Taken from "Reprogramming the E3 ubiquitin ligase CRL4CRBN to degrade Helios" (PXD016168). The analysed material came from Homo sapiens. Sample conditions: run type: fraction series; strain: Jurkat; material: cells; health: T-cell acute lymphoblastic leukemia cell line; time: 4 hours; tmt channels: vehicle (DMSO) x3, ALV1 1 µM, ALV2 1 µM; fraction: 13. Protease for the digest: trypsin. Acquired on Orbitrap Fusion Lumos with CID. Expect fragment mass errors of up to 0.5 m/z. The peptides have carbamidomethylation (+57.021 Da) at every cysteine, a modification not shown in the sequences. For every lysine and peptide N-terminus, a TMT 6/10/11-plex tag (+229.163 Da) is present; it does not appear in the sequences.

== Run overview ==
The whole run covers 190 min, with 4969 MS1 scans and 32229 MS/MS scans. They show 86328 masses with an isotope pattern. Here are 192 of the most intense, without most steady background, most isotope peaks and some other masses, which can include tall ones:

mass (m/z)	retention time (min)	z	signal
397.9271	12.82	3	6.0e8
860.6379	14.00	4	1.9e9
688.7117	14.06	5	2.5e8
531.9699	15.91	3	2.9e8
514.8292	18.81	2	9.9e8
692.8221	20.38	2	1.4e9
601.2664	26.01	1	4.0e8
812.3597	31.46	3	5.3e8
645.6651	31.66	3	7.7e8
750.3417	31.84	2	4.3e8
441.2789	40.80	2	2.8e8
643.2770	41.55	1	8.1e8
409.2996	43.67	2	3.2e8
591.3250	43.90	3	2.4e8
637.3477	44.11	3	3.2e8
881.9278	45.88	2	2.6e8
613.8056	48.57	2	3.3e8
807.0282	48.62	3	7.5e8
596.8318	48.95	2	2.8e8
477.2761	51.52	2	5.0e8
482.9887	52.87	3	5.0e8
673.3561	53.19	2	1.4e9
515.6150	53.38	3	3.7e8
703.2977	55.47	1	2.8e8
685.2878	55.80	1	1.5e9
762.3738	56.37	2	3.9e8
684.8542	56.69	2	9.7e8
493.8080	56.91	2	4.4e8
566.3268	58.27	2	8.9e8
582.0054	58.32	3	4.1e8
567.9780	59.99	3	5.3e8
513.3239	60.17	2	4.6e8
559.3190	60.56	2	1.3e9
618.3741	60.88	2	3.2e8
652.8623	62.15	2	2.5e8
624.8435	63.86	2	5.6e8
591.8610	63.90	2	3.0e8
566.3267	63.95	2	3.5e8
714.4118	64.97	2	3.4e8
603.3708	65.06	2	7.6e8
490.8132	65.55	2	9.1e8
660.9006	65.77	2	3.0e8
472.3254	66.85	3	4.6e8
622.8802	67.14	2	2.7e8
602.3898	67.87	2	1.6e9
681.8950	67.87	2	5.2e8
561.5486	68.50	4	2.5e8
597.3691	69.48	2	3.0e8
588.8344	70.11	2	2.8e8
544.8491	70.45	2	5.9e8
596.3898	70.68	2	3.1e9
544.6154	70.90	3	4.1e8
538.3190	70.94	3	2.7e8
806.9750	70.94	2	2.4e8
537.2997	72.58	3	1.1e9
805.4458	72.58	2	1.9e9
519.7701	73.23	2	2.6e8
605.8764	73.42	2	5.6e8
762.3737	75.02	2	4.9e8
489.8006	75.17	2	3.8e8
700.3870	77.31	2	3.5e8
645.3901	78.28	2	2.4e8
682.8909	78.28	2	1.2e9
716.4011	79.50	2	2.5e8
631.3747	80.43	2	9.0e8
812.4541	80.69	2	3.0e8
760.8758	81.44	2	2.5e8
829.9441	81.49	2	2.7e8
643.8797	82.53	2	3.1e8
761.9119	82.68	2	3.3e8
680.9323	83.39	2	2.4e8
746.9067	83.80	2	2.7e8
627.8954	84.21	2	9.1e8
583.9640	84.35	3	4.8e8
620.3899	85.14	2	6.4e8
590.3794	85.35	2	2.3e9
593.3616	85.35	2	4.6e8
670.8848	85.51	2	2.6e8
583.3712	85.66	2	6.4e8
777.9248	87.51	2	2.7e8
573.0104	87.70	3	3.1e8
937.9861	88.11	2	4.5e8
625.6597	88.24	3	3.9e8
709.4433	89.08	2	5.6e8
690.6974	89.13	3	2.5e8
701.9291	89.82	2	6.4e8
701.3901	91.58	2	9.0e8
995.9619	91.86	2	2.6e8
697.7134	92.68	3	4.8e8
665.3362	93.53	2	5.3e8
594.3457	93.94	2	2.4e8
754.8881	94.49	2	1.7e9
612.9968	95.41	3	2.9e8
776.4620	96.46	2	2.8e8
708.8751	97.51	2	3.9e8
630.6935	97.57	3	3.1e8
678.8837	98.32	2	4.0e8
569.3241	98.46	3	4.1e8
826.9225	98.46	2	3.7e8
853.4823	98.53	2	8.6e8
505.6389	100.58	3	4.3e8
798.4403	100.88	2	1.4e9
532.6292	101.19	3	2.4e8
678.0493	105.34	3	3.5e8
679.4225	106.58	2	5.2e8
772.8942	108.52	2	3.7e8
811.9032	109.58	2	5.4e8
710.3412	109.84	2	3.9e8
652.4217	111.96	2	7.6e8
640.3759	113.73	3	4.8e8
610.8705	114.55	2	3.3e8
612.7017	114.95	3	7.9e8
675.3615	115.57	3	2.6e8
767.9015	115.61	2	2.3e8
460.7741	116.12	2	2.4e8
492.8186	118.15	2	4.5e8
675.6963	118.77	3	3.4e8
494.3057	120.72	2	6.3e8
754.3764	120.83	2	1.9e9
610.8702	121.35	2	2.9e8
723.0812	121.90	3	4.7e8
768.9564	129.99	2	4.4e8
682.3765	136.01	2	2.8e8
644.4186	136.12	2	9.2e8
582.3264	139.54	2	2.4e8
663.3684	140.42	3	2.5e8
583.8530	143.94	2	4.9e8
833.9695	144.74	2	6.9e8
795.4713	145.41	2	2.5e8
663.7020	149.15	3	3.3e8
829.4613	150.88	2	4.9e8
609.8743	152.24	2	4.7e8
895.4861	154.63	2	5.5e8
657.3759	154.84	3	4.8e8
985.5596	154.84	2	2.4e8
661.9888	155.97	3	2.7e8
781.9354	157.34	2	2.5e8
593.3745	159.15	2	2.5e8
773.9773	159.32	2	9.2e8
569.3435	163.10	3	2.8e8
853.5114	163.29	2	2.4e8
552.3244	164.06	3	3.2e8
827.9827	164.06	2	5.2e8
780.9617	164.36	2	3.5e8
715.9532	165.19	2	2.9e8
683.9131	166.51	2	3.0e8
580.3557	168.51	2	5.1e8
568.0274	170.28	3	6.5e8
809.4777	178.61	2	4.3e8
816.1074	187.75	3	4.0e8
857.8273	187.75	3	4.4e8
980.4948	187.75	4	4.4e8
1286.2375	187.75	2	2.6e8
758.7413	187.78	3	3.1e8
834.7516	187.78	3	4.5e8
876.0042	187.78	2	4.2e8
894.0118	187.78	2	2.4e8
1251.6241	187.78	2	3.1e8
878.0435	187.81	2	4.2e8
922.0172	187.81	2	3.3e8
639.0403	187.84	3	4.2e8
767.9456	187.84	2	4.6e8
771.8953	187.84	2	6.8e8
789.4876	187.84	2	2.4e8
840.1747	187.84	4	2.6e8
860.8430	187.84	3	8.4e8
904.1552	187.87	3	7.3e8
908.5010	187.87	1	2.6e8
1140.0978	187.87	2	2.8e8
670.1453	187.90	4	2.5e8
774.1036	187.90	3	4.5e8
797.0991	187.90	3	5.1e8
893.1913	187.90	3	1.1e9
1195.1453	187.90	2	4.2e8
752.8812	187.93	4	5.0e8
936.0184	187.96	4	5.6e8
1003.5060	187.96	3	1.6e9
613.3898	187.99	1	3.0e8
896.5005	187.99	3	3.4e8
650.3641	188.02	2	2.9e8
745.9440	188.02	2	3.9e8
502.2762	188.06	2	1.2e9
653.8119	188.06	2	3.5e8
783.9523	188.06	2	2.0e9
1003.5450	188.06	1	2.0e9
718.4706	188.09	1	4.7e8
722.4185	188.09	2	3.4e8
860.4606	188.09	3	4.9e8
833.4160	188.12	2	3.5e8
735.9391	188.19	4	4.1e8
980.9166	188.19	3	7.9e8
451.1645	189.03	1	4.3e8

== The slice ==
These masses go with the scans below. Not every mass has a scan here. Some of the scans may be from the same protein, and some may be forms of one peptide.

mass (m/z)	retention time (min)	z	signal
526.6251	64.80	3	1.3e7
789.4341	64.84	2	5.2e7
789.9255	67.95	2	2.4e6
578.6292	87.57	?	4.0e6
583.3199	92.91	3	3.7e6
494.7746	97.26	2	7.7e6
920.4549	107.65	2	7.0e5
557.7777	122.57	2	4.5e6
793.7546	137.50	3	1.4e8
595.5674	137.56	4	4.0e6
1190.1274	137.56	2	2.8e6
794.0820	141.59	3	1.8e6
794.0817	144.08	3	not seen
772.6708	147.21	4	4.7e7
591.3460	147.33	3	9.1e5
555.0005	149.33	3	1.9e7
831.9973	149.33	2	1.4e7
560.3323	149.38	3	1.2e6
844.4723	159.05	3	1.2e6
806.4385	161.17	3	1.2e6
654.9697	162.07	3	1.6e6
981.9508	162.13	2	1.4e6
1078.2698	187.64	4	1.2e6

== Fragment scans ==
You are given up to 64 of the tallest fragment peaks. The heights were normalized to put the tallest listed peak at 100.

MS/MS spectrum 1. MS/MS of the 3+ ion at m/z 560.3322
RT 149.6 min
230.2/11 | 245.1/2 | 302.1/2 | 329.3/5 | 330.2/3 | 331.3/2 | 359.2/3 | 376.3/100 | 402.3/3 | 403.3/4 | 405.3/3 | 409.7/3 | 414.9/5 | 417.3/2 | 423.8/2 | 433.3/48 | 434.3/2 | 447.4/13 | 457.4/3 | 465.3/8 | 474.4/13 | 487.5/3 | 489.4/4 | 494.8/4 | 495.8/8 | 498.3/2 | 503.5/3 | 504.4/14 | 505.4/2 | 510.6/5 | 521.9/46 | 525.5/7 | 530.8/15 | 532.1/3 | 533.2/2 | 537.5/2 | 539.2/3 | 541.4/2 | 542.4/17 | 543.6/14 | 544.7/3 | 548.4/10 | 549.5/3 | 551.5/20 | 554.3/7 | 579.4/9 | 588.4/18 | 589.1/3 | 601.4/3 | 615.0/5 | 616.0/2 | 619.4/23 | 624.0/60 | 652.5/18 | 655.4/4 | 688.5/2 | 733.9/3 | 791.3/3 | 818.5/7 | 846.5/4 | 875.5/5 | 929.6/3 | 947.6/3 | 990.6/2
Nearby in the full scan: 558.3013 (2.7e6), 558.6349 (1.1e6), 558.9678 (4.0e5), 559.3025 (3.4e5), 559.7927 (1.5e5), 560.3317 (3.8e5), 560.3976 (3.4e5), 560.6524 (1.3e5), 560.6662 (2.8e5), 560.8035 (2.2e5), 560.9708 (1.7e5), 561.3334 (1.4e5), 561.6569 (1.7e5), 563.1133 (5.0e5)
Interpretation: VIVM[+15.9949]SATLDAGK, 99%
Protein: ATP-dependent RNA helicase DHX15 (DHX15, O43143)
Assigned peaks:
230.2/11 [?] | 245.1/2 [?] | 302.1/2 [?] | 329.3/5 [b1] | 330.2/3 [?] | 331.3/2 [?] | 359.2/3 [y1-NH3] | 376.3/100 [y1] | 402.3/3 [?] | 403.3/4 [?] | 405.3/3 [?] | 409.7/3 [?] | 414.9/5 [?] | 417.3/2 [y6²⁺] | 423.8/2 [?] | 433.3/48 [y2] | 434.3/2 [y2+i] | 447.4/13 [?] | 457.4/3 [?] | 465.3/8 [b7-H2O²⁺] | 474.4/13 [b7²⁺] | 487.5/3 [?] | 489.4/4 [?] | 494.8/4 [?] | 495.8/8 [?] | 498.3/2 [?] | 503.5/3 [?] | 504.4/14 [y3] | 505.4/2 [y3+i] | 510.6/5 [?] | 521.9/46 [b8-H2O²⁺] | 525.5/7 [?] | 530.8/15 [b8²⁺] | 532.1/3 [?] | 533.2/2 [?] | 537.5/2 [?] | 539.2/3 [?] | 541.4/2 [b3] | 542.4/17 [?] | 543.6/14 [?] | 544.7/3 [?] | 548.4/10 [?] | 549.5/3 [?] | 551.5/20 [?] | 554.3/7 [?] | 579.4/9 [b9-H2O²⁺] | 588.4/18 [b9²⁺] | 589.1/3 [?] | 601.4/3 [y4-H2O] | 615.0/5 [?] | 616.0/2 [?] | 619.4/23 [y4 or y10²⁺] | 624.0/60 [b10²⁺] | 652.5/18 [b11²⁺] | 655.4/4 [?] | 688.5/2 [b4] | 733.9/3 [?] | 791.3/3 [?] | 818.5/7 [?] | 846.5/4 [b6] | 875.5/5 [?] | 929.6/3 [?] | 947.6/3 [b7] | 990.6/2 [?]

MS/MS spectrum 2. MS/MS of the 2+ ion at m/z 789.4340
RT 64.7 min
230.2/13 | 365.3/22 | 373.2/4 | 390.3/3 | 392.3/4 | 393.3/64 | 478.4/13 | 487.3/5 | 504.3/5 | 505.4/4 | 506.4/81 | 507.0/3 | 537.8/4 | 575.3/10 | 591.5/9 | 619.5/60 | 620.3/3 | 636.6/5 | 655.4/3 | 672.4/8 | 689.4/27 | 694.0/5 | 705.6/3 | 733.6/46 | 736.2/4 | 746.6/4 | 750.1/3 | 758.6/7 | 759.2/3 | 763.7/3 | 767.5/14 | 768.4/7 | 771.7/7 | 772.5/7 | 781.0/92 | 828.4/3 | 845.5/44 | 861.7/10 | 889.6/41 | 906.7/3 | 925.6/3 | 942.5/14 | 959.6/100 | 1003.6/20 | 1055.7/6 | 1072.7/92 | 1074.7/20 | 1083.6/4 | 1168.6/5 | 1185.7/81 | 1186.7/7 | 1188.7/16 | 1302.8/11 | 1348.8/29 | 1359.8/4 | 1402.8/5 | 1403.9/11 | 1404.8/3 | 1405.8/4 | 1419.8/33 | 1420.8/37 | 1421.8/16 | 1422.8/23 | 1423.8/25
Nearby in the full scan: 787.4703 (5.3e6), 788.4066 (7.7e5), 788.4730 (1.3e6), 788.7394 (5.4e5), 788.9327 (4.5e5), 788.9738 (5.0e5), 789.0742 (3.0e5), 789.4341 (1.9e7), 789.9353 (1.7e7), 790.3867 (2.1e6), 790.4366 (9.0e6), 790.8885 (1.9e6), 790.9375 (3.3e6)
Interpretation: YLINGVNANNTR, 99%
Protein: Structural maintenance of chromosomes protein 2 (SMC2, O95347)
Assigned peaks:
230.2/13 [?] | 365.3/22 [a1] | 373.2/4 [y3-NH3] | 390.3/3 [y3] | 392.3/4 [?] | 393.3/64 [b1] | 478.4/13 [a2] | 487.3/5 [y4-NH3] | 504.3/5 [y4] | 505.4/4 [?] | 506.4/81 [b2] | 507.0/3 [?] | 537.8/4 [?] | 575.3/10 [y5] | 591.5/9 [a3] | 619.5/60 [b3] | 620.3/3 [?] | 636.6/5 [?] | 655.4/3 [?] | 672.4/8 [y6-NH3] | 689.4/27 [y6] | 694.0/5 [?] | 705.6/3 [a4] | 733.6/46 [b4] | 736.2/4 [?] | 746.6/4 [?] | 750.1/3 [?] | 758.6/7 [?] | 759.2/3 [?] | 763.7/3 [?] | 767.5/14 [?] | 768.4/7 [?] | 771.7/7 [?] | 772.5/7 [b5-H2O] | 781.0/92 [?] | 828.4/3 [y8-NH3] | 845.5/44 [y8] | 861.7/10 [a6] | 889.6/41 [b6] | 906.7/3 [?] | 925.6/3 [?] | 942.5/14 [y9-NH3] | 959.6/100 [y9] | 1003.6/20 [b7] | 1055.7/6 [y10-NH3] | 1072.7/92 [y10] | 1074.7/20 [b8] | 1083.6/4 [?] | 1168.6/5 [y11-NH3] | 1185.7/81 [y11] | 1186.7/7 [y11+i] | 1188.7/16 [b9] | 1302.8/11 [b10] | 1348.8/29 [?] | 1359.8/4 [?] | 1402.8/5 [?] | 1403.9/11 [b11] | 1404.8/3 [b11+i] | 1405.8/4 [?] | 1419.8/33 [?] | 1420.8/37 [?] | 1421.8/16 [?] | 1422.8/23 [?] | 1423.8/25 [?]

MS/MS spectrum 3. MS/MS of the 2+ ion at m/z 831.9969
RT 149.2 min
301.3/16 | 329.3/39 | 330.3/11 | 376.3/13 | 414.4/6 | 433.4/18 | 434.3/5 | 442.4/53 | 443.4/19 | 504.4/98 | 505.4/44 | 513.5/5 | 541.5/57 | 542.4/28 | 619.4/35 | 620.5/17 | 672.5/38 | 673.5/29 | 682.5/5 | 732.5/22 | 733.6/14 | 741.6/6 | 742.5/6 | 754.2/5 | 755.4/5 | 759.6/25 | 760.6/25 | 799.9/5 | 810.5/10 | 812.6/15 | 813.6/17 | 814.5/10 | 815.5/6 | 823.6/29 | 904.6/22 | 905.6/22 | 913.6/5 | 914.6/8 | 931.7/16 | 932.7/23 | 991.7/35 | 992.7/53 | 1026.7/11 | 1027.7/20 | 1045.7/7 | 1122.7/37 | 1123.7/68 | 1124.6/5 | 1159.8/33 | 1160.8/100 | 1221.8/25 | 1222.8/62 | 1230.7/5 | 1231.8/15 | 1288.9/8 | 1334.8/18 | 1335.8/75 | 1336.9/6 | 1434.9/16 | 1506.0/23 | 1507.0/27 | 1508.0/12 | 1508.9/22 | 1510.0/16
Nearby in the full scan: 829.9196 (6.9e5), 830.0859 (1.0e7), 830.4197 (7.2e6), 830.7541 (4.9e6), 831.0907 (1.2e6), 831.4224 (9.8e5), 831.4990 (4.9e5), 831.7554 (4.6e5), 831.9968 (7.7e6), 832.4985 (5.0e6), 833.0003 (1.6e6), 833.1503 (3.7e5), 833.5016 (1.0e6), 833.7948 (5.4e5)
Against scan 1, this peptide measures about 16.00 Da lighter. Shared peaks include that scan's b1, b3, y1, y2 and y3. Moved by the same mass: that scan's b4 to 672.5, b7 to 931.7.
Interpretation: VIVMSATLDAGK, 99%
Protein: ATP-dependent RNA helicase DHX15 (DHX15, O43143)
Assigned peaks:
301.3/16 [a1] | 329.3/39 [b1] | 330.3/11 [?] | 376.3/13 [y1] | 414.4/6 [a2] | 433.4/18 [y2] | 434.3/5 [y2+i] | 442.4/53 [b2] | 443.4/19 [b2+i] | 504.4/98 [y3] | 505.4/44 [y3+i] | 513.5/5 [a3] | 541.5/57 [b3] | 542.4/28 [?] | 619.4/35 [y4] | 620.5/17 [y4+i] | 672.5/38 [b4] | 673.5/29 [?] | 682.5/5 [?] | 732.5/22 [y5] | 733.6/14 [?] | 741.6/6 [b5-H2O] | 742.5/6 [b5-NH3] | 754.2/5 [?] | 755.4/5 [?] | 759.6/25 [b5] | 760.6/25 [?] | 799.9/5 [?] | 810.5/10 [?] | 812.6/15 [b6-H2O] | 813.6/17 [?] | 814.5/10 [?] | 815.5/6 [?] | 823.6/29 [?] | 904.6/22 [y7] | 905.6/22 [?] | 913.6/5 [b7-H2O] | 914.6/8 [b7-NH3] | 931.7/16 [b7] | 932.7/23 [?] | 991.7/35 [y8] | 992.7/53 [?] | 1026.7/11 [b8-H2O] | 1027.7/20 [?] | 1045.7/7 [?] | 1122.7/37 [y9] | 1123.7/68 [?] | 1124.6/5 [?] | 1159.8/33 [b9] | 1160.8/100 [?] | 1221.8/25 [y10] | 1222.8/62 [?] | 1230.7/5 [b10] | 1231.8/15 [?] | 1288.9/8 [?] | 1334.8/18 [y11] | 1335.8/75 [?] | 1336.9/6 [?] | 1434.9/16 [?] | 1506.0/23 [?] | 1507.0/27 [?] | 1508.0/12 [?] | 1508.9/22 [?] | 1510.0/16 [?]

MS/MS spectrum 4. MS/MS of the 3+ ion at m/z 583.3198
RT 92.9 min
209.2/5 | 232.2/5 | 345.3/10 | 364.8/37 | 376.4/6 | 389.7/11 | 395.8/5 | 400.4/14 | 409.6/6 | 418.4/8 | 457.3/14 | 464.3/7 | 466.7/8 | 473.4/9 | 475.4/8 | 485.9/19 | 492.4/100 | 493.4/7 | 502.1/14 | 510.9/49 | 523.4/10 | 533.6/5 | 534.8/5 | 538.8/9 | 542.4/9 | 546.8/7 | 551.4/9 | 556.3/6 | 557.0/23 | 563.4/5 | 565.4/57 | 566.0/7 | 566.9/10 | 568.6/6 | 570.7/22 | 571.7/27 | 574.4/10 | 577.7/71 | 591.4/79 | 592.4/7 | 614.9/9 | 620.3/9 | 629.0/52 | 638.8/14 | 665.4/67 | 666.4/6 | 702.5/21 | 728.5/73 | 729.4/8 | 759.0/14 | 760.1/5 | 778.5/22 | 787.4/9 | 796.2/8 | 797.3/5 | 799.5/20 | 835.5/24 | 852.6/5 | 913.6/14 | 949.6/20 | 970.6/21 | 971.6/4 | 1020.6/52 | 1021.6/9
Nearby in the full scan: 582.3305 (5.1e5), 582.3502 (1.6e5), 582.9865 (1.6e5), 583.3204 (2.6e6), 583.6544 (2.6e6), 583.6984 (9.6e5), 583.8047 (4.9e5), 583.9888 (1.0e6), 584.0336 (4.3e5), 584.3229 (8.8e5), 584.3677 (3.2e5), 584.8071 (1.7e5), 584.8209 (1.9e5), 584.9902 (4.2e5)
Interpretation: AYSNLGNAHVFLGR, 99%
Protein: G-protein-signaling modulator 1 (GPSM1, Q86YR5)
Assigned peaks:
209.2/5 [?] | 232.2/5 [y2] | 345.3/10 [y3] | 364.8/37 [y6²⁺] | 376.4/6 [?] | 389.7/11 [?] | 395.8/5 [?] | 400.4/14 [y7²⁺] | 409.6/6 [?] | 418.4/8 [?] | 457.3/14 [y8²⁺] | 464.3/7 [b2] | 466.7/8 [?] | 473.4/9 [?] | 475.4/8 [b7²⁺ or y4-NH3] | 485.9/19 [y9²⁺] | 492.4/100 [y4] | 493.4/7 [y4+i] | 502.1/14 [b8-H2O²⁺] | 510.9/49 [b8²⁺] | 523.4/10 [a3] | 533.6/5 [?] | 534.8/5 [?] | 538.8/9 [?] | 542.4/9 [y10²⁺] | 546.8/7 [?] | 551.4/9 [b3] | 556.3/6 [?] | 557.0/23 [?] | 563.4/5 [?] | 565.4/57 [?] | 566.0/7 [?] | 566.9/10 [?] | 568.6/6 [?] | 570.7/22 [?] | 571.7/27 [?] | 574.4/10 [y5-NH3] | 577.7/71 [parent-H2O³⁺] | 591.4/79 [y5] | 592.4/7 [y5+i] | 614.9/9 [?] | 620.3/9 [?] | 629.0/52 [b10²⁺] | 638.8/14 [?] | 665.4/67 [b4] | 666.4/6 [b4+i] | 702.5/21 [b11²⁺] | 728.5/73 [y6] | 729.4/8 [y6+i] | 759.0/14 [b12²⁺] | 760.1/5 [?] | 778.5/22 [b5] | 787.4/9 [b13²⁺] | 796.2/8 [?] | 797.3/5 [?] | 799.5/20 [y7] | 835.5/24 [b6] | 852.6/5 [?] | 913.6/14 [y8] | 949.6/20 [b7] | 970.6/21 [y9] | 971.6/4 [y9+i] | 1020.6/52 [b8] | 1021.6/9 [b8+i]

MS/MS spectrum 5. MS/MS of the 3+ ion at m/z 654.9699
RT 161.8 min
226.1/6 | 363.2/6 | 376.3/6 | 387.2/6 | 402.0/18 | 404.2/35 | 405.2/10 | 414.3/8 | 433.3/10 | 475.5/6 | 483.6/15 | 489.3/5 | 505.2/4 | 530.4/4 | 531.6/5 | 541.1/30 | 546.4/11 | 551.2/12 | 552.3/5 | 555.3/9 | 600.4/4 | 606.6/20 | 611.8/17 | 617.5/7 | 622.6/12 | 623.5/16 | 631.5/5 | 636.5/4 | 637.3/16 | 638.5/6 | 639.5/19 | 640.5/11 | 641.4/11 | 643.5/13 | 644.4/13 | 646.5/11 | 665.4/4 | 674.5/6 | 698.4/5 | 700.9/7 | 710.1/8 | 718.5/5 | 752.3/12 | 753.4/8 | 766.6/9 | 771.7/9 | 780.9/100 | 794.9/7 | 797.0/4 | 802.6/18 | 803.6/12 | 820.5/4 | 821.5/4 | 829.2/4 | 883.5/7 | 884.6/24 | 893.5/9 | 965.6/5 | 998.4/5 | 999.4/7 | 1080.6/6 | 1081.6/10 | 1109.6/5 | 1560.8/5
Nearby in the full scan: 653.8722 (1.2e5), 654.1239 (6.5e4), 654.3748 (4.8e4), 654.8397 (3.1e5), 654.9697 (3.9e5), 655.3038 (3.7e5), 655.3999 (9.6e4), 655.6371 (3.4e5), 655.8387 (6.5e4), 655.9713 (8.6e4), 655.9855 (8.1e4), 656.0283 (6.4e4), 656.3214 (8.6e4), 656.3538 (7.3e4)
Interpretation: IAPQYYDMSNFPQC, 99%
Protein: ATP-dependent RNA helicase DHX15 (DHX15, O43143)
Assigned peaks:
226.1/6 [?] | 363.2/6 [?] | 376.3/6 [?] | 387.2/6 [y3-NH3] | 402.0/18 [b5²⁺] | 404.2/35 [y3] | 405.2/10 [y3+i] | 414.3/8 [b2] | 433.3/10 [?] | 475.5/6 [?] | 483.6/15 [?] | 489.3/5 [?] | 505.2/4 [?] | 530.4/4 [?] | 531.6/5 [?] | 541.1/30 [b7²⁺] | 546.4/11 [?] | 551.2/12 [y4] | 552.3/5 [y4+i] | 555.3/9 [?] | 600.4/4 [?] | 606.6/20 [b8²⁺] | 611.8/17 [?] | 617.5/7 [?] | 622.6/12 [?] | 623.5/16 [?] | 631.5/5 [?] | 636.5/4 [?] | 637.3/16 [?] | 638.5/6 [?] | 639.5/19 [b4] | 640.5/11 [?] | 641.4/11 [?] | 643.5/13 [?] | 644.4/13 [?] | 646.5/11 [?] | 665.4/4 [y5] | 674.5/6 [?] | 698.4/5 [?] | 700.9/7 [?] | 710.1/8 [?] | 718.5/5 [?] | 752.3/12 [y6] | 753.4/8 [y6+i] | 766.6/9 [?] | 771.7/9 [b11-H2O²⁺] | 780.9/100 [?] | 794.9/7 [?] | 797.0/4 [?] | 802.6/18 [b5] | 803.6/12 [b5+i] | 820.5/4 [?] | 821.5/4 [?] | 829.2/4 [b12²⁺] | 883.5/7 [y7] | 884.6/24 [?] | 893.5/9 [?] | 965.6/5 [b6] | 998.4/5 [y8] | 999.4/7 [?] | 1080.6/6 [b7] | 1081.6/10 [?] | 1109.6/5 [?] | 1560.8/5 [?]

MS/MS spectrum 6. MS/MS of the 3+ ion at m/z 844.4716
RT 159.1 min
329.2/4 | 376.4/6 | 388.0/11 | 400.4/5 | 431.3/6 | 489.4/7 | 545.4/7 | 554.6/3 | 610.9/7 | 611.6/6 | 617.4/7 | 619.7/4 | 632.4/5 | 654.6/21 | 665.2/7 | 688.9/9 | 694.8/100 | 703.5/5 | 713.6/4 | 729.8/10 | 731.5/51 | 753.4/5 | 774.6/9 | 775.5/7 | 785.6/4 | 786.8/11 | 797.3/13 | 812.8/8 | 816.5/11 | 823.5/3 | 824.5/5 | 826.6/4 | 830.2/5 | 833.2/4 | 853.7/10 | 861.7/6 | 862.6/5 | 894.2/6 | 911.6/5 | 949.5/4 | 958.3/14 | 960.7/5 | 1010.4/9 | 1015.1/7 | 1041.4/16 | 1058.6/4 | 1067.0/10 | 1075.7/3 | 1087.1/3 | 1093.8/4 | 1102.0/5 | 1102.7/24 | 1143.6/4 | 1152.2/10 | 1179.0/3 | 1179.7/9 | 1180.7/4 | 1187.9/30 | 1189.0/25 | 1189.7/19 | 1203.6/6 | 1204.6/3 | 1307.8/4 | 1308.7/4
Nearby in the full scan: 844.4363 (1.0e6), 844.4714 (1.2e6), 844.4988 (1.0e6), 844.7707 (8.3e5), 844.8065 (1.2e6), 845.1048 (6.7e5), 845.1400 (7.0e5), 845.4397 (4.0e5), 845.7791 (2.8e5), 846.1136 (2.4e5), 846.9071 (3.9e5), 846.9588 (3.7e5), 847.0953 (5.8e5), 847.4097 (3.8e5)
Interpretation: VALGNTWKENLTELSGGQR, 90%
Protein: Structural maintenance of chromosomes protein 2 (SMC2, O95347)
Assigned peaks:
329.2/4 [b1] | 376.4/6 [?] | 388.0/11 [?] | 400.4/5 [b2] | 431.3/6 [?] | 489.4/7 [?] | 545.4/7 [?] | 554.6/3 [?] | 610.9/7 [?] | 611.6/6 [?] | 617.4/7 [y6] | 619.7/4 [?] | 632.4/5 [?] | 654.6/21 [?] | 665.2/7 [?] | 688.9/9 [?] | 694.8/100 [?] | 703.5/5 [?] | 713.6/4 [?] | 729.8/10 [b9²⁺] | 731.5/51 [?] | 753.4/5 [?] | 774.6/9 [?] | 775.5/7 [?] | 785.6/4 [b6] | 786.8/11 [b10²⁺] | 797.3/13 [?] | 812.8/8 [?] | 816.5/11 [?] | 823.5/3 [?] | 824.5/5 [?] | 826.6/4 [?] | 830.2/5 [?] | 833.2/4 [?] | 853.7/10 [?] | 861.7/6 [?] | 862.6/5 [?] | 894.2/6 [?] | 911.6/5 [?] | 949.5/4 [?] | 958.3/14 [b13²⁺] | 960.7/5 [y9] | 1010.4/9 [y16²⁺] | 1015.1/7 [?] | 1041.4/16 [?] | 1058.6/4 [?] | 1067.0/10 [y17²⁺] | 1075.7/3 [?] | 1087.1/3 [?] | 1093.8/4 [?] | 1102.0/5 [?] | 1102.7/24 [?] | 1143.6/4 [?] | 1152.2/10 [?] | 1179.0/3 [?] | 1179.7/9 [?] | 1180.7/4 [?] | 1187.9/30 [?] | 1189.0/25 [?] | 1189.7/19 [?] | 1203.6/6 [y11] | 1204.6/3 [y11+i] | 1307.8/4 [?] | 1308.7/4 [?]

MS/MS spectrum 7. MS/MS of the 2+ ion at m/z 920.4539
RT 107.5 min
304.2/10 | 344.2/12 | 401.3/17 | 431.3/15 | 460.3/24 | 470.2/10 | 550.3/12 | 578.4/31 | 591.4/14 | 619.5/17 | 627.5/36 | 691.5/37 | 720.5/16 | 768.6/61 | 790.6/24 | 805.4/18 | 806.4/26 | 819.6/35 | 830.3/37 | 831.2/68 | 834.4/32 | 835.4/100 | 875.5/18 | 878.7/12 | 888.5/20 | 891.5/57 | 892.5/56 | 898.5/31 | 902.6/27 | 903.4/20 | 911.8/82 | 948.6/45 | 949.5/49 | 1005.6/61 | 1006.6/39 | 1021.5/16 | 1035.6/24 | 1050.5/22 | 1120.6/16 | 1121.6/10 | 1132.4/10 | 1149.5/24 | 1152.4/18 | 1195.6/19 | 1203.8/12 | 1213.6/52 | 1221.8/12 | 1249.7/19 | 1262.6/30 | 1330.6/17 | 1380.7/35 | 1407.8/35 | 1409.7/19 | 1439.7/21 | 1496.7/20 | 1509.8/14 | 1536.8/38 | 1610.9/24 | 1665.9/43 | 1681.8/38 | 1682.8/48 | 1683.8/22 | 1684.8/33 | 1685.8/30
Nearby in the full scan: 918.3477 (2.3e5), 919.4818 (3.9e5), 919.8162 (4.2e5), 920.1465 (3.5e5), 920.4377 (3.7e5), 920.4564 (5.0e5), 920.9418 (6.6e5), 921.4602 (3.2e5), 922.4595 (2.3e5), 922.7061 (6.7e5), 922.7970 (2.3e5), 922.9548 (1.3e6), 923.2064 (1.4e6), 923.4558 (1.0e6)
Interpretation: TEMQDN[+0.9840]TYPEILR, 60%; else TEMQ[+0.9840]DNTYPEILR, 35%
The doubt is over which residue is modified.
Protein: ATP-dependent RNA helicase DHX15 (DHX15, O43143)
Assigned peaks (first sequence):
304.2/10 [?] | 344.2/12 [?] | 401.3/17 [y3] | 431.3/15 [?] | 460.3/24 [b2] | 470.2/10 [?] | 550.3/12 [?] | 578.4/31 [?] | 591.4/14 [b3] | 619.5/17 [?] | 627.5/36 [y5] | 691.5/37 [?] | 720.5/16 [?] | 768.6/61 [?] | 790.6/24 [y6] | 805.4/18 [?] | 806.4/26 [a5] | 819.6/35 [?] | 830.3/37 [?] | 831.2/68 [?] | 834.4/32 [b5] | 835.4/100 [?] | 875.5/18 [?] | 878.7/12 [?] | 888.5/20 [?] | 891.5/57 [y7] | 892.5/56 [?] | 898.5/31 [?] | 902.6/27 [?] | 903.4/20 [?] | 911.8/82 [parent-H2O²⁺] | 948.6/45 [?] | 949.5/49 [b6] | 1005.6/61 [?] | 1006.6/39 [y8] | 1021.5/16 [?] | 1035.6/24 [?] | 1050.5/22 [b7] | 1120.6/16 [?] | 1121.6/10 [y9] | 1132.4/10 [?] | 1149.5/24 [?] | 1152.4/18 [?] | 1195.6/19 [b8-H2O] | 1203.8/12 [?] | 1213.6/52 [b8] | 1221.8/12 [?] | 1249.7/19 [y10] | 1262.6/30 [?] | 1330.6/17 [?] | 1380.7/35 [y11] | 1407.8/35 [?] | 1409.7/19 [?] | 1439.7/21 [b10] | 1496.7/20 [?] | 1509.8/14 [y12] | 1536.8/38 [?] | 1610.9/24 [?] | 1665.9/43 [b12] | 1681.8/38 [?] | 1682.8/48 [?] | 1683.8/22 [?] | 1684.8/33 [?] | 1685.8/30 [?]

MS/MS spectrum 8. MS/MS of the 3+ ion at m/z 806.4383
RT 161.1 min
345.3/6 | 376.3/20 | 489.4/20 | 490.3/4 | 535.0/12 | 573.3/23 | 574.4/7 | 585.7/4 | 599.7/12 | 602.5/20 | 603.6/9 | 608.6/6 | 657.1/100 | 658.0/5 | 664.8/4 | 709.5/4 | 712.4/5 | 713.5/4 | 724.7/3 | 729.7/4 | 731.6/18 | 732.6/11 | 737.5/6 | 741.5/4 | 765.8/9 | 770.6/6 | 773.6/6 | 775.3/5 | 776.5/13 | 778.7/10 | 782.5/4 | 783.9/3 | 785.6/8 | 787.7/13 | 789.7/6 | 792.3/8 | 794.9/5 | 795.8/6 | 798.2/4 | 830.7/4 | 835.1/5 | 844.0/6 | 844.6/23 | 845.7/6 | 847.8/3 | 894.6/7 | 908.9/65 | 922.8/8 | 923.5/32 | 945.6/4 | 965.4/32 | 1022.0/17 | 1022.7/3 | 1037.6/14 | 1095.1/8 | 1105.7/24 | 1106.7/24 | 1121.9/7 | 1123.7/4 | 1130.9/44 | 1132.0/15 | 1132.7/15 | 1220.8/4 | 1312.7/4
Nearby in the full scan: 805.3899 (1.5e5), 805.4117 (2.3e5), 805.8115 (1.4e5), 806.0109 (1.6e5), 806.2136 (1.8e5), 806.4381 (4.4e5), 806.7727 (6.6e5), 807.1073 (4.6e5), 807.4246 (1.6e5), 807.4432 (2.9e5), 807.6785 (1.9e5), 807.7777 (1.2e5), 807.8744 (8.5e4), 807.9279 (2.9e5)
Interpretation: DLDRPLEEDCTLELLK, 99%
Protein: Threonine--tRNA ligase 1, cytoplasmic (TARS1, P26639)
Assigned peaks:
345.3/6 [b1] | 376.3/20 [y1] | 489.4/20 [y2] | 490.3/4 [y2+i] | 535.0/12 [b7²⁺] | 573.3/23 [b3] | 574.4/7 [b3+i] | 585.7/4 [?] | 599.7/12 [b8²⁺] | 602.5/20 [y3] | 603.6/9 [y3+i] | 608.6/6 [?] | 657.1/100 [b9²⁺] | 658.0/5 [?] | 664.8/4 [?] | 709.5/4 [?] | 712.4/5 [b4-NH3] | 713.5/4 [?] | 724.7/3 [?] | 729.7/4 [?] | 731.6/18 [y4] | 732.6/11 [?] | 737.5/6 [?] | 741.5/4 [?] | 765.8/9 [?] | 770.6/6 [?] | 773.6/6 [?] | 775.3/5 [?] | 776.5/13 [?] | 778.7/10 [?] | 782.5/4 [?] | 783.9/3 [?] | 785.6/8 [?] | 787.7/13 [b11²⁺ or y11-H2O²⁺] | 789.7/6 [?] | 792.3/8 [?] | 794.9/5 [?] | 795.8/6 [?] | 798.2/4 [?] | 830.7/4 [?] | 835.1/5 [?] | 844.0/6 [b12²⁺] | 844.6/23 [y5] | 845.7/6 [y5+i] | 847.8/3 [?] | 894.6/7 [?] | 908.9/65 [b13²⁺] | 922.8/8 [?] | 923.5/32 [?] | 945.6/4 [y6] | 965.4/32 [b14²⁺] | 1022.0/17 [?] | 1022.7/3 [?] | 1037.6/14 [?] | 1095.1/8 [?] | 1105.7/24 [y7] | 1106.7/24 [?] | 1121.9/7 [?] | 1123.7/4 [?] | 1130.9/44 [?] | 1132.0/15 [?] | 1132.7/15 [?] | 1220.8/4 [y8] | 1312.7/4 [b9]

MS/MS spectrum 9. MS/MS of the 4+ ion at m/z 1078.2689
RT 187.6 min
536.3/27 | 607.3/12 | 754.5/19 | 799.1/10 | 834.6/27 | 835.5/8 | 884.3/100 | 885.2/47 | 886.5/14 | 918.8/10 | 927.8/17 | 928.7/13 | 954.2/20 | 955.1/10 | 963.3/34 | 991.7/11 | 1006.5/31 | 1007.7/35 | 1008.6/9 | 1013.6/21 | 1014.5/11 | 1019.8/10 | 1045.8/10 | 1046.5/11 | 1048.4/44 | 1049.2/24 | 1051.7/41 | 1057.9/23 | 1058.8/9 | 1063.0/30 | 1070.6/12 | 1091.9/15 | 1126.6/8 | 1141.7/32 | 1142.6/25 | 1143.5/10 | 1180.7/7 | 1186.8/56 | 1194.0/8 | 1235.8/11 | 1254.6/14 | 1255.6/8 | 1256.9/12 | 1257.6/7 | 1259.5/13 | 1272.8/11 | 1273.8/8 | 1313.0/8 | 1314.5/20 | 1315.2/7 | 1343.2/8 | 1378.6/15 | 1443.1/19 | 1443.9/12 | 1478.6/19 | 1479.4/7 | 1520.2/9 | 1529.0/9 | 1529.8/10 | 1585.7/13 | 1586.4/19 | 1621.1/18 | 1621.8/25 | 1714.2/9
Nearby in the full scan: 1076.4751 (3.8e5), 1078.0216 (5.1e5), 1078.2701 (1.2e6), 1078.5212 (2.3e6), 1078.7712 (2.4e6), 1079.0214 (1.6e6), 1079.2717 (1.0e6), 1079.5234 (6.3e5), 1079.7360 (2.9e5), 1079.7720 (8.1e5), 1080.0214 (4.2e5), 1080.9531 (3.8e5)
Interpretation: DAEALAAAQQHFNAVSAGLSSNEDGAEATLAGQMM[+15.9949]ACK, 95%; else DAEALAAAQQHFNAVSAGLSSNEDGAEATLAGQM[+15.9949]MACK, 5%
The doubt is over which residue is modified.
Protein: Structural maintenance of chromosomes protein 2 (SMC2, O95347)
Assigned peaks (first sequence):
536.3/27 [y2] | 607.3/12 [y3] | 754.5/19 [y4] | 799.1/10 [b13²⁺] | 834.6/27 [b14²⁺] | 835.5/8 [?] | 884.3/100 [b15²⁺] | 885.2/47 [?] | 886.5/14 [?] | 918.8/10 [?] | 927.8/17 [b16²⁺] | 928.7/13 [?] | 954.2/20 [?] | 955.1/10 [?] | 963.3/34 [b17²⁺] | 991.7/11 [b18²⁺] | 1006.5/31 [?] | 1007.7/35 [?] | 1008.6/9 [?] | 1013.6/21 [y6] | 1014.5/11 [y6+i] | 1019.8/10 [?] | 1045.8/10 [?] | 1046.5/11 [?] | 1048.4/44 [b19²⁺] | 1049.2/24 [?] | 1051.7/41 [?] | 1057.9/23 [?] | 1058.8/9 [?] | 1063.0/30 [?] | 1070.6/12 [y7] | 1091.9/15 [b20²⁺] | 1126.6/8 [?] | 1141.7/32 [y8] | 1142.6/25 [y8+i] | 1143.5/10 [?] | 1180.7/7 [b10-H2O] | 1186.8/56 [?] | 1194.0/8 [?] | 1235.8/11 [?] | 1254.6/14 [y9] | 1255.6/8 [y9+i] | 1256.9/12 [b23²⁺] | 1257.6/7 [?] | 1259.5/13 [?] | 1272.8/11 [y23²⁺] | 1273.8/8 [?] | 1313.0/8 [?] | 1314.5/20 [b24²⁺] | 1315.2/7 [?] | 1343.2/8 [?] | 1378.6/15 [b26²⁺] | 1443.1/19 [b27²⁺] | 1443.9/12 [?] | 1478.6/19 [b28²⁺] | 1479.4/7 [?] | 1520.2/9 [?] | 1529.0/9 [b29²⁺] | 1529.8/10 [?] | 1585.7/13 [b30²⁺] | 1586.4/19 [?] | 1621.1/18 [y29²⁺ or b31²⁺] | 1621.8/25 [?] | 1714.2/9 [?]

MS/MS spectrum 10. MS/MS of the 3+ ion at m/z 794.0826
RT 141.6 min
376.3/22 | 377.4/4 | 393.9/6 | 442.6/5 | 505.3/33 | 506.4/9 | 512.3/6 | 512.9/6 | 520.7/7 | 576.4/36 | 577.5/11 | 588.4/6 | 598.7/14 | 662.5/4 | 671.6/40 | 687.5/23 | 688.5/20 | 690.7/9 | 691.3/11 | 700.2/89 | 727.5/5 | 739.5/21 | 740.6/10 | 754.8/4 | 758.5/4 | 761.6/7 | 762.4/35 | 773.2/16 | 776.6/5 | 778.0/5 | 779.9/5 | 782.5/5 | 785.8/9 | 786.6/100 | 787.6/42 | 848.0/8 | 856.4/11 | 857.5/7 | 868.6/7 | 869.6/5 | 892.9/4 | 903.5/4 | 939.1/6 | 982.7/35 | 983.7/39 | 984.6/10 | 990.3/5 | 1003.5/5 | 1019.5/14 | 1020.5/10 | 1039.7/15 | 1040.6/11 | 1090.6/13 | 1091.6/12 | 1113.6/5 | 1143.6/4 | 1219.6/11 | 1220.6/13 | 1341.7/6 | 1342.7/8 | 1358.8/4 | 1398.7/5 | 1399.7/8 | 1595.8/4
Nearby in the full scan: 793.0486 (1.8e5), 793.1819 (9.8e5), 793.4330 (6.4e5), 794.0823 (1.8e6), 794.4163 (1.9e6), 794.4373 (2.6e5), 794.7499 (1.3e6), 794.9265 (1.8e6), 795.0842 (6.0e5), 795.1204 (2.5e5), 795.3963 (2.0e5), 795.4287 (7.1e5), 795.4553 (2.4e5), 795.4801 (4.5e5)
Interpretation: QVMVVPVGPTCDEYAQ[+0.9840]K, 99%
Protein: Threonine--tRNA ligase 1, cytoplasmic (TARS1, P26639)
Assigned peaks:
376.3/22 [y1] | 377.4/4 [y1+i] | 393.9/6 [?] | 442.6/5 [?] | 505.3/33 [y2] | 506.4/9 [y2+i] | 512.3/6 [?] | 512.9/6 [?] | 520.7/7 [b8²⁺] | 576.4/36 [y3] | 577.5/11 [y3+i] | 588.4/6 [b3] | 598.7/14 [?] | 662.5/4 [y9-H2O²⁺] | 671.6/40 [y9²⁺] | 687.5/23 [b4] | 688.5/20 [?] | 690.7/9 [b11-H2O²⁺ or y10-H2O²⁺] | 691.3/11 [?] | 700.2/89 [y10²⁺] | 727.5/5 [?] | 739.5/21 [y4] | 740.6/10 [y4+i] | 754.8/4 [?] | 758.5/4 [?] | 761.6/7 [?] | 762.4/35 [?] | 773.2/16 [?] | 776.6/5 [?] | 778.0/5 [?] | 779.9/5 [?] | 782.5/5 [?] | 785.8/9 [?] | 786.6/100 [b5] | 787.6/42 [b5+i] | 848.0/8 [?] | 856.4/11 [?] | 857.5/7 [?] | 868.6/7 [y5] | 869.6/5 [?] | 892.9/4 [?] | 903.5/4 [?] | 939.1/6 [?] | 982.7/35 [b7] | 983.7/39 [y6] | 984.6/10 [y6+i] | 990.3/5 [?] | 1003.5/5 [?] | 1019.5/14 [?] | 1020.5/10 [?] | 1039.7/15 [b8] | 1040.6/11 [b8+i] | 1090.6/13 [?] | 1091.6/12 [?] | 1113.6/5 [?] | 1143.6/4 [y7] | 1219.6/11 [?] | 1220.6/13 [?] | 1341.7/6 [y9] | 1342.7/8 [?] | 1358.8/4 [?] | 1398.7/5 [y10] | 1399.7/8 [?] | 1595.8/4 [?]

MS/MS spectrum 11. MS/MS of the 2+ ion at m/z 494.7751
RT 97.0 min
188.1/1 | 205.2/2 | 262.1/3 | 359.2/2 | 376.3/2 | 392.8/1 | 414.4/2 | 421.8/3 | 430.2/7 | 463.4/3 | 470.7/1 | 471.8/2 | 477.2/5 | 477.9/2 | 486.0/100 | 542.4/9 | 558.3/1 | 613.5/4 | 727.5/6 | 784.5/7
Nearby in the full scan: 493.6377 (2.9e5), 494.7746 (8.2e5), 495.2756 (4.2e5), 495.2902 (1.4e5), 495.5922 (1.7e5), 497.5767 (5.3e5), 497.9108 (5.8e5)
Interpretation: LAQANGW, 99%
Protein: Alpha-enolase (ENO1, P06733)
Assigned peaks:
188.1/1 [?] | 205.2/2 [y1] | 262.1/3 [y2] | 359.2/2 [?] | 376.3/2 [y3] | 392.8/1 [?] | 414.4/2 [b2] | 421.8/3 [?] | 430.2/7 [y4-NH3] | 463.4/3 [?] | 470.7/1 [?] | 471.8/2 [?] | 477.2/5 [?] | 477.9/2 [?] | 486.0/100 [parent-H2O²⁺] | 542.4/9 [b3] | 558.3/1 [?] | 613.5/4 [b4] | 727.5/6 [b5] | 784.5/7 [b6]

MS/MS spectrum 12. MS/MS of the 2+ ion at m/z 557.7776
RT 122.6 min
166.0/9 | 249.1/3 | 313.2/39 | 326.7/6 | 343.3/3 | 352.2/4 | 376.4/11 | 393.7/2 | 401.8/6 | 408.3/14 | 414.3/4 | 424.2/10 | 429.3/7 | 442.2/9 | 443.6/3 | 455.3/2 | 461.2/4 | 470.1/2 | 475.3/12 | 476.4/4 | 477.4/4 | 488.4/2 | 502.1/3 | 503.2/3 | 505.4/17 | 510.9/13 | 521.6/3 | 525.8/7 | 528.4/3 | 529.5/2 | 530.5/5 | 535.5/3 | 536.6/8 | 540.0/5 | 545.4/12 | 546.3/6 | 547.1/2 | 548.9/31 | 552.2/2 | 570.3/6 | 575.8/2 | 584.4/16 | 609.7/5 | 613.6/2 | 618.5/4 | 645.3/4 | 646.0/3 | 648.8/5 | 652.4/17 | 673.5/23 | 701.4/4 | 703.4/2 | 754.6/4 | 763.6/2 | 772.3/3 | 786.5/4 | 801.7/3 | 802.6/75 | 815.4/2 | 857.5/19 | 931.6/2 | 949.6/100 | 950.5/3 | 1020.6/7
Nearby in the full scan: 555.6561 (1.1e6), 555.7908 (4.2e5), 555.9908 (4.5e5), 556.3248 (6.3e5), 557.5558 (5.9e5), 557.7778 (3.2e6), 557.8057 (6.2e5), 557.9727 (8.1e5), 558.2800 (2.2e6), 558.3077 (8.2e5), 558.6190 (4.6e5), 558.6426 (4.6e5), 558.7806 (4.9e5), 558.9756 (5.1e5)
Interpretation: LAMQEFM[+15.9949], 99%
Protein: Alpha-enolase (ENO1, P06733) (or a close relative)
Assigned peaks:
166.0/9 [y1] | 249.1/3 [?] | 313.2/39 [y2] | 326.7/6 [?] | 343.3/3 [b1] | 352.2/4 [?] | 376.4/11 [?] | 393.7/2 [?] | 401.8/6 [?] | 408.3/14 [?] | 414.3/4 [b2] | 424.2/10 [y3-H2O] | 429.3/7 [?] | 442.2/9 [y3] | 443.6/3 [?] | 455.3/2 [?] | 461.2/4 [?] | 470.1/2 [?] | 475.3/12 [?] | 476.4/4 [?] | 477.4/4 [?] | 488.4/2 [?] | 502.1/3 [?] | 503.2/3 [?] | 505.4/17 [?] | 510.9/13 [?] | 521.6/3 [?] | 525.8/7 [?] | 528.4/3 [?] | 529.5/2 [?] | 530.5/5 [?] | 535.5/3 [?] | 536.6/8 [?] | 540.0/5 [?] | 545.4/12 [b3] | 546.3/6 [b3+i] | 547.1/2 [?] | 548.9/31 [parent-H2O²⁺] | 552.2/2 [y4-H2O] | 570.3/6 [y4] | 575.8/2 [?] | 584.4/16 [?] | 609.7/5 [?] | 613.6/2 [?] | 618.5/4 [?] | 645.3/4 [?] | 646.0/3 [?] | 648.8/5 [?] | 652.4/17 [?] | 673.5/23 [b4] | 701.4/4 [y5] | 703.4/2 [?] | 754.6/4 [?] | 763.6/2 [?] | 772.3/3 [y6] | 786.5/4 [?] | 801.7/3 [?] | 802.6/75 [b5] | 815.4/2 [?] | 857.5/19 [?] | 931.6/2 [b6-H2O] | 949.6/100 [b6] | 950.5/3 [b6+i] | 1020.6/7 [?]

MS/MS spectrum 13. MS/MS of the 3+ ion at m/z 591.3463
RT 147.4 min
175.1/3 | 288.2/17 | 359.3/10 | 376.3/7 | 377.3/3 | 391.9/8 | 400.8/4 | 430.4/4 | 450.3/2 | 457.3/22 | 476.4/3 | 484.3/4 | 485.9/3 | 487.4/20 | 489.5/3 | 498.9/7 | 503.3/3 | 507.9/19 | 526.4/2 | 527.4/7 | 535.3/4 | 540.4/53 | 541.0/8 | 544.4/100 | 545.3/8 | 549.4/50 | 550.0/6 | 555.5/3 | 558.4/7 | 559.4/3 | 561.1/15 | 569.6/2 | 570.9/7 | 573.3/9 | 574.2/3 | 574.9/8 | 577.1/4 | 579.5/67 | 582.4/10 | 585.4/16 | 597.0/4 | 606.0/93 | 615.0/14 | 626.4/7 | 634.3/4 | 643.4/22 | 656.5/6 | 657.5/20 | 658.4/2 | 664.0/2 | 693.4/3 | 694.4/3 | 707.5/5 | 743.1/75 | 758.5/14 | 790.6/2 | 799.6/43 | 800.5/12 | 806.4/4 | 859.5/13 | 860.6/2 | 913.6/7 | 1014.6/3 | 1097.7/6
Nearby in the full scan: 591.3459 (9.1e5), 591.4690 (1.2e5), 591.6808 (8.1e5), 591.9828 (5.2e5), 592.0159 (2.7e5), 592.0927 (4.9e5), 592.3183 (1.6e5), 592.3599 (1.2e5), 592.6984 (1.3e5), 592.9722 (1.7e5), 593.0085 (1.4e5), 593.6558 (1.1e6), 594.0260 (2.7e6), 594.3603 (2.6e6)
Interpretation: NLQASGLTTLGQALR, 99%
Protein: Integrator complex subunit 6-like (INTS6L, Q5JSJ4)
Assigned peaks:
175.1/3 [y1] | 288.2/17 [y2] | 359.3/10 [y3] | 376.3/7 [?] | 377.3/3 [?] | 391.9/8 [?] | 400.8/4 [?] | 430.4/4 [y8²⁺] | 450.3/2 [?] | 457.3/22 [b2] | 476.4/3 [?] | 484.3/4 [?] | 485.9/3 [?] | 487.4/20 [y4] | 489.5/3 [?] | 498.9/7 [?] | 503.3/3 [?] | 507.9/19 [b8²⁺] | 526.4/2 [?] | 527.4/7 [?] | 535.3/4 [?] | 540.4/53 [?] | 541.0/8 [?] | 544.4/100 [y5] | 545.3/8 [y5+i] | 549.4/50 [b9-H2O²⁺] | 550.0/6 [?] | 555.5/3 [?] | 558.4/7 [?] | 559.4/3 [?] | 561.1/15 [?] | 569.6/2 [?] | 570.9/7 [?] | 573.3/9 [?] | 574.2/3 [?] | 574.9/8 [?] | 577.1/4 [?] | 579.5/67 [?] | 582.4/10 [?] | 585.4/16 [b3] | 597.0/4 [?] | 606.0/93 [b10-H2O²⁺] | 615.0/14 [b10²⁺] | 626.4/7 [?] | 634.3/4 [?] | 643.4/22 [b11²⁺] | 656.5/6 [b4] | 657.5/20 [y6] | 658.4/2 [?] | 664.0/2 [?] | 693.4/3 [?] | 694.4/3 [?] | 707.5/5 [b12²⁺] | 743.1/75 [b13²⁺] | 758.5/14 [y7] | 790.6/2 [?] | 799.6/43 [b14²⁺] | 800.5/12 [?] | 806.4/4 [?] | 859.5/13 [y8] | 860.6/2 [y8+i] | 913.6/7 [b7] | 1014.6/3 [b8] | 1097.7/6 [?]

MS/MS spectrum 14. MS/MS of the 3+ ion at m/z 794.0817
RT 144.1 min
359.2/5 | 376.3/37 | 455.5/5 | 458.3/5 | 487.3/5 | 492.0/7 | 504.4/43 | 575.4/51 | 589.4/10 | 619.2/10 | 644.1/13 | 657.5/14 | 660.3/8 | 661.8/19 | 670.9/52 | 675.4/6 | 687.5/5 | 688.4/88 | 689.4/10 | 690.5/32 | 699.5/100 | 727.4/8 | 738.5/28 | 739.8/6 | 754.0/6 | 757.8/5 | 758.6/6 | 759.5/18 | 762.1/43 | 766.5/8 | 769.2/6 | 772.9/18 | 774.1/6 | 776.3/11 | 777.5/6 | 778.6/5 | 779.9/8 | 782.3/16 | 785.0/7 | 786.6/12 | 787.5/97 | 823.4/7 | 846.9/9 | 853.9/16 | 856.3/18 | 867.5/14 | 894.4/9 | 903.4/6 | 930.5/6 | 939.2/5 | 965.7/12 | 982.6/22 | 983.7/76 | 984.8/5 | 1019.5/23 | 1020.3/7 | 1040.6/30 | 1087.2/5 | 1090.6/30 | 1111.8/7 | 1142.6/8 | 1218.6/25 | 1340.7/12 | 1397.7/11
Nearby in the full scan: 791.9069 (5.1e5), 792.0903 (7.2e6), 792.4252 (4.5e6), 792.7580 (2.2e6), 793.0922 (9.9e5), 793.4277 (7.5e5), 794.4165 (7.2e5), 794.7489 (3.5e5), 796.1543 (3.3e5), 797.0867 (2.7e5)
Interpretation: Q[+0.9840]VMVVPVGPTCDEYAQK, 99%
Protein: Threonine--tRNA ligase 1, cytoplasmic (TARS1, P26639)
Assigned peaks:
359.2/5 [b1] | 376.3/37 [y1] | 455.5/5 [?] | 458.3/5 [b2] | 487.3/5 [y2-NH3] | 492.0/7 [y6²⁺] | 504.4/43 [y2] | 575.4/51 [y3] | 589.4/10 [b3] | 619.2/10 [?] | 644.1/13 [?] | 657.5/14 [?] | 660.3/8 [?] | 661.8/19 [y9-H2O²⁺] | 670.9/52 [y9²⁺] | 675.4/6 [?] | 687.5/5 [?] | 688.4/88 [b4] | 689.4/10 [b4+i] | 690.5/32 [?] | 699.5/100 [y10²⁺] | 727.4/8 [?] | 738.5/28 [y4] | 739.8/6 [?] | 754.0/6 [?] | 757.8/5 [?] | 758.6/6 [?] | 759.5/18 [a5] | 762.1/43 [?] | 766.5/8 [?] | 769.2/6 [?] | 772.9/18 [?] | 774.1/6 [?] | 776.3/11 [?] | 777.5/6 [?] | 778.6/5 [?] | 779.9/8 [?] | 782.3/16 [?] | 785.0/7 [?] | 786.6/12 [?] | 787.5/97 [b5] | 823.4/7 [?] | 846.9/9 [y13²⁺] | 853.9/16 [?] | 856.3/18 [?] | 867.5/14 [y5] | 894.4/9 [b14-H2O²⁺] | 903.4/6 [?] | 930.5/6 [?] | 939.2/5 [b15²⁺] | 965.7/12 [b7-H2O or y6-NH3] | 982.6/22 [y6] | 983.7/76 [b7] | 984.8/5 [b7+i] | 1019.5/23 [?] | 1020.3/7 [?] | 1040.6/30 [b8] | 1087.2/5 [?] | 1090.6/30 [?] | 1111.8/7 [?] | 1142.6/8 [y7] | 1218.6/25 [?] | 1340.7/12 [y9] | 1397.7/11 [y10]

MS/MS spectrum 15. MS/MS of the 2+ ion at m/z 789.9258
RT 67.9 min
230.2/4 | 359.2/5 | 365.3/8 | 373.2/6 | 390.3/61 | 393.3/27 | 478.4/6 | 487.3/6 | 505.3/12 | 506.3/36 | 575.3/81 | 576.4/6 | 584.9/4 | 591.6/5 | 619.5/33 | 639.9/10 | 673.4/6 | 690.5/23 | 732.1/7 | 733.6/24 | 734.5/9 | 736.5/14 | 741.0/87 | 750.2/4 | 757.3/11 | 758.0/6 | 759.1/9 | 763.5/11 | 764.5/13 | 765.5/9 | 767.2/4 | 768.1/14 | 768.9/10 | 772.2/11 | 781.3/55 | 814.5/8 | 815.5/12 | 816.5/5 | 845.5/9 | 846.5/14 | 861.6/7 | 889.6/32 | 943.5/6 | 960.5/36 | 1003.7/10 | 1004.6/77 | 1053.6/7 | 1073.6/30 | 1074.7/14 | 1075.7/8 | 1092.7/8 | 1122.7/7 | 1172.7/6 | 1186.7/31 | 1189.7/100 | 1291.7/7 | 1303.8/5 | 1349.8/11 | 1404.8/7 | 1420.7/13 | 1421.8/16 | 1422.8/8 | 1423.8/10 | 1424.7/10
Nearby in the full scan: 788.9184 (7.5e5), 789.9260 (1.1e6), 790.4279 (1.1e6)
Against scan 2, the neutral mass is about 0.98 Da heavier. Shared peaks include scan 2's b1, b2, b3, b4, b6, b7, b8 and y3.
Interpretation: YLINGVNAN[+0.9840]NTR, 95%
Protein: Structural maintenance of chromosomes protein 2 (SMC2, O95347)
Assigned peaks:
230.2/4 [?] | 359.2/5 [?] | 365.3/8 [a1] | 373.2/6 [y3-NH3] | 390.3/61 [y3] | 393.3/27 [b1] | 478.4/6 [a2] | 487.3/6 [y4-H2O] | 505.3/12 [y4] | 506.3/36 [b2] | 575.3/81 [?] | 576.4/6 [y5] | 584.9/4 [y11-H2O²⁺] | 591.6/5 [a3] | 619.5/33 [b3] | 639.9/10 [?] | 673.4/6 [y6-NH3] | 690.5/23 [y6] | 732.1/7 [?] | 733.6/24 [b4] | 734.5/9 [b4+i] | 736.5/14 [?] | 741.0/87 [?] | 750.2/4 [?] | 757.3/11 [?] | 758.0/6 [?] | 759.1/9 [?] | 763.5/11 [?] | 764.5/13 [?] | 765.5/9 [?] | 767.2/4 [?] | 768.1/14 [?] | 768.9/10 [?] | 772.2/11 [?] | 781.3/55 [parent-H2O²⁺] | 814.5/8 [?] | 815.5/12 [?] | 816.5/5 [?] | 845.5/9 [?] | 846.5/14 [y8] | 861.6/7 [a6] | 889.6/32 [b6] | 943.5/6 [y9-NH3] | 960.5/36 [y9] | 1003.7/10 [b7] | 1004.6/77 [?] | 1053.6/7 [?] | 1073.6/30 [y10] | 1074.7/14 [b8] | 1075.7/8 [b8+i] | 1092.7/8 [?] | 1122.7/7 [?] | 1172.7/6 [b9-NH3] | 1186.7/31 [y11] | 1189.7/100 [b9] | 1291.7/7 [?] | 1303.8/5 [b10] | 1349.8/11 [?] | 1404.8/7 [b11] | 1420.7/13 [?] | 1421.8/16 [?] | 1422.8/8 [?] | 1423.8/10 [?] | 1424.7/10 [?]

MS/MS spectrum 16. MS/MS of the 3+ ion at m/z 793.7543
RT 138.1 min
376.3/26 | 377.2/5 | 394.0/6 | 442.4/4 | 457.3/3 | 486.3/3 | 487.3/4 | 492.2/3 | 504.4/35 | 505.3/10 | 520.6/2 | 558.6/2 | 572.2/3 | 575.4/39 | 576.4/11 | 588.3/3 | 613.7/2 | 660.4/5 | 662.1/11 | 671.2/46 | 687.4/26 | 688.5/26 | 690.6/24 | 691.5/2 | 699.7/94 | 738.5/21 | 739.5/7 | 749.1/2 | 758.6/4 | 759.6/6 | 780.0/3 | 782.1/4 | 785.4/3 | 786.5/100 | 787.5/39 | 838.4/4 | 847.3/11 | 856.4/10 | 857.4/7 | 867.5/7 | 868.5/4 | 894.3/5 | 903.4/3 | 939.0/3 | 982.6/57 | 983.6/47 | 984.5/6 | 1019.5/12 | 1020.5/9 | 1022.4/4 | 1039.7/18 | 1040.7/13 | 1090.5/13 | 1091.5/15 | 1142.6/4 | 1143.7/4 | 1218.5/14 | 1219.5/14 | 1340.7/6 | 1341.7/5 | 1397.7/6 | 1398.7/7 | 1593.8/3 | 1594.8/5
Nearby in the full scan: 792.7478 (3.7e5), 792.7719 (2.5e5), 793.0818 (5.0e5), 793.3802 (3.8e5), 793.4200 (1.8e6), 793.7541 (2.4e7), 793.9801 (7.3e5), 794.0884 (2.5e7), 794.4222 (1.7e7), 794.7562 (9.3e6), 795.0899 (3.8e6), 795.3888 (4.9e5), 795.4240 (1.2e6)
Compared with scan 14, the neutral mass is about 0.98 Da lighter. Recurring here: that scan's y2, y3, y4, y5, y7, y9, y9²⁺ and y13²⁺.
Interpretation: QVMVVPVGPTCDEYAQK, 99%
Protein: Threonine--tRNA ligase 1, cytoplasmic (TARS1, P26639)
Assigned peaks:
376.3/26 [y1] | 377.2/5 [y1+i] | 394.0/6 [?] | 442.4/4 [?] | 457.3/3 [b2] | 486.3/3 [y2-H2O] | 487.3/4 [y2-NH3] | 492.2/3 [?] | 504.4/35 [y2] | 505.3/10 [y2+i] | 520.6/2 [b8²⁺] | 558.6/2 [?] | 572.2/3 [?] | 575.4/39 [y3] | 576.4/11 [y3+i] | 588.3/3 [b3] | 613.7/2 [?] | 660.4/5 [?] | 662.1/11 [y9-H2O²⁺] | 671.2/46 [y9²⁺] | 687.4/26 [b4] | 688.5/26 [?] | 690.6/24 [b11-H2O²⁺ or y10-H2O²⁺] | 691.5/2 [?] | 699.7/94 [b11²⁺ or y10²⁺] | 738.5/21 [y4] | 739.5/7 [y4+i] | 749.1/2 [y11²⁺] | 758.6/4 [?] | 759.6/6 [?] | 780.0/3 [?] | 782.1/4 [?] | 785.4/3 [?] | 786.5/100 [b5] | 787.5/39 [b5+i] | 838.4/4 [?] | 847.3/11 [y13²⁺] | 856.4/10 [?] | 857.4/7 [?] | 867.5/7 [y5] | 868.5/4 [y5+i] | 894.3/5 [?] | 903.4/3 [?] | 939.0/3 [?] | 982.6/57 [b7 or y6] | 983.6/47 [?] | 984.5/6 [?] | 1019.5/12 [?] | 1020.5/9 [?] | 1022.4/4 [?] | 1039.7/18 [b8] | 1040.7/13 [b8+i] | 1090.5/13 [?] | 1091.5/15 [?] | 1142.6/4 [y7] | 1143.7/4 [?] | 1218.5/14 [?] | 1219.5/14 [?] | 1340.7/6 [y9] | 1341.7/5 [y9+i] | 1397.7/6 [?] | 1398.7/7 [?] | 1593.8/3 [y12] | 1594.8/5 [?]

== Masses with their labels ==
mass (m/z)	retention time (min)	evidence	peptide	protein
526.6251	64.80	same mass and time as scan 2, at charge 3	YLINGVNANNTR	SMC2
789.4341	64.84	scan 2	YLINGVNANNTR	SMC2
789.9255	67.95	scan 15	YLINGVNAN[+0.9840]NTR	SMC2
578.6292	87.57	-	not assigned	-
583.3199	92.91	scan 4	AYSNLGNAHVFLGR	GPSM1
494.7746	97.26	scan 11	LAQANGW	ENO1
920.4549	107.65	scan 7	TEMQDN[+0.9840]TYPEILR (site uncertain)	DHX15
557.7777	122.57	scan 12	LAMQEFM[+15.9949]	ENO1 (or a close relative)
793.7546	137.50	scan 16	QVMVVPVGPTCDEYAQK	TARS1
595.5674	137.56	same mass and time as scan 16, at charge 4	QVMVVPVGPTCDEYAQK	TARS1
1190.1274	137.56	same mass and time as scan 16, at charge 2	QVMVVPVGPTCDEYAQK	TARS1
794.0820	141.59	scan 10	QVMVVPVGPTCDEYAQ[+0.9840]K	TARS1
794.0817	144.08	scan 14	Q[+0.9840]VMVVPVGPTCDEYAQK	TARS1
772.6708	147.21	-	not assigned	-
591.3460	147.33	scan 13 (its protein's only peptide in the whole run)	NLQASGLTTLGQALR	INTS6L (rests on one peptide)
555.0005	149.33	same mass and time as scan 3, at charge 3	VIVMSATLDAGK	DHX15
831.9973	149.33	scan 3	VIVMSATLDAGK	DHX15
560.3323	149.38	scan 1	VIVM[+15.9949]SATLDAGK	DHX15
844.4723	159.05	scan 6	VALGNTWKENLTELSGGQR	SMC2
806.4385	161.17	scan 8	DLDRPLEEDCTLELLK	TARS1
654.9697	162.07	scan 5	IAPQYYDMSNFPQC	DHX15
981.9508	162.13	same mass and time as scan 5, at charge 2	IAPQYYDMSNFPQC	DHX15
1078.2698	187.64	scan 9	DAEALAAAQQHFNAVSAGLSSNEDGAEATLAGQMM[+15.9949]ACK (site uncertain)	SMC2

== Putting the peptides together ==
- Scans 1, 3, 5 and 7: 3 peptides of ATP-dependent RNA helicase DHX15 (DHX15, O43143). These scans cover residues 288-299, 492-504 and 761-774 of its 795 residues.
- Scans 2, 6, 9 and 15: 3 peptides of Structural maintenance of chromosomes protein 2 (SMC2, O95347). These scans cover residues 115-126, 369-406 and 1072-1090 of its 1197 residues.
- Scans 8, 10, 14 and 16: 2 peptides of Threonine--tRNA ligase 1, cytoplasmic (TARS1, P26639). These scans cover residues 128-143 and 620-636 of its 723 residues.
- Scans 11 and 12: 2 peptides of Alpha-enolase (ENO1, P06733). These scans cover residues 163-169 and 359-365 of its 434 residues. 1 of the peptides could also come from a close relative.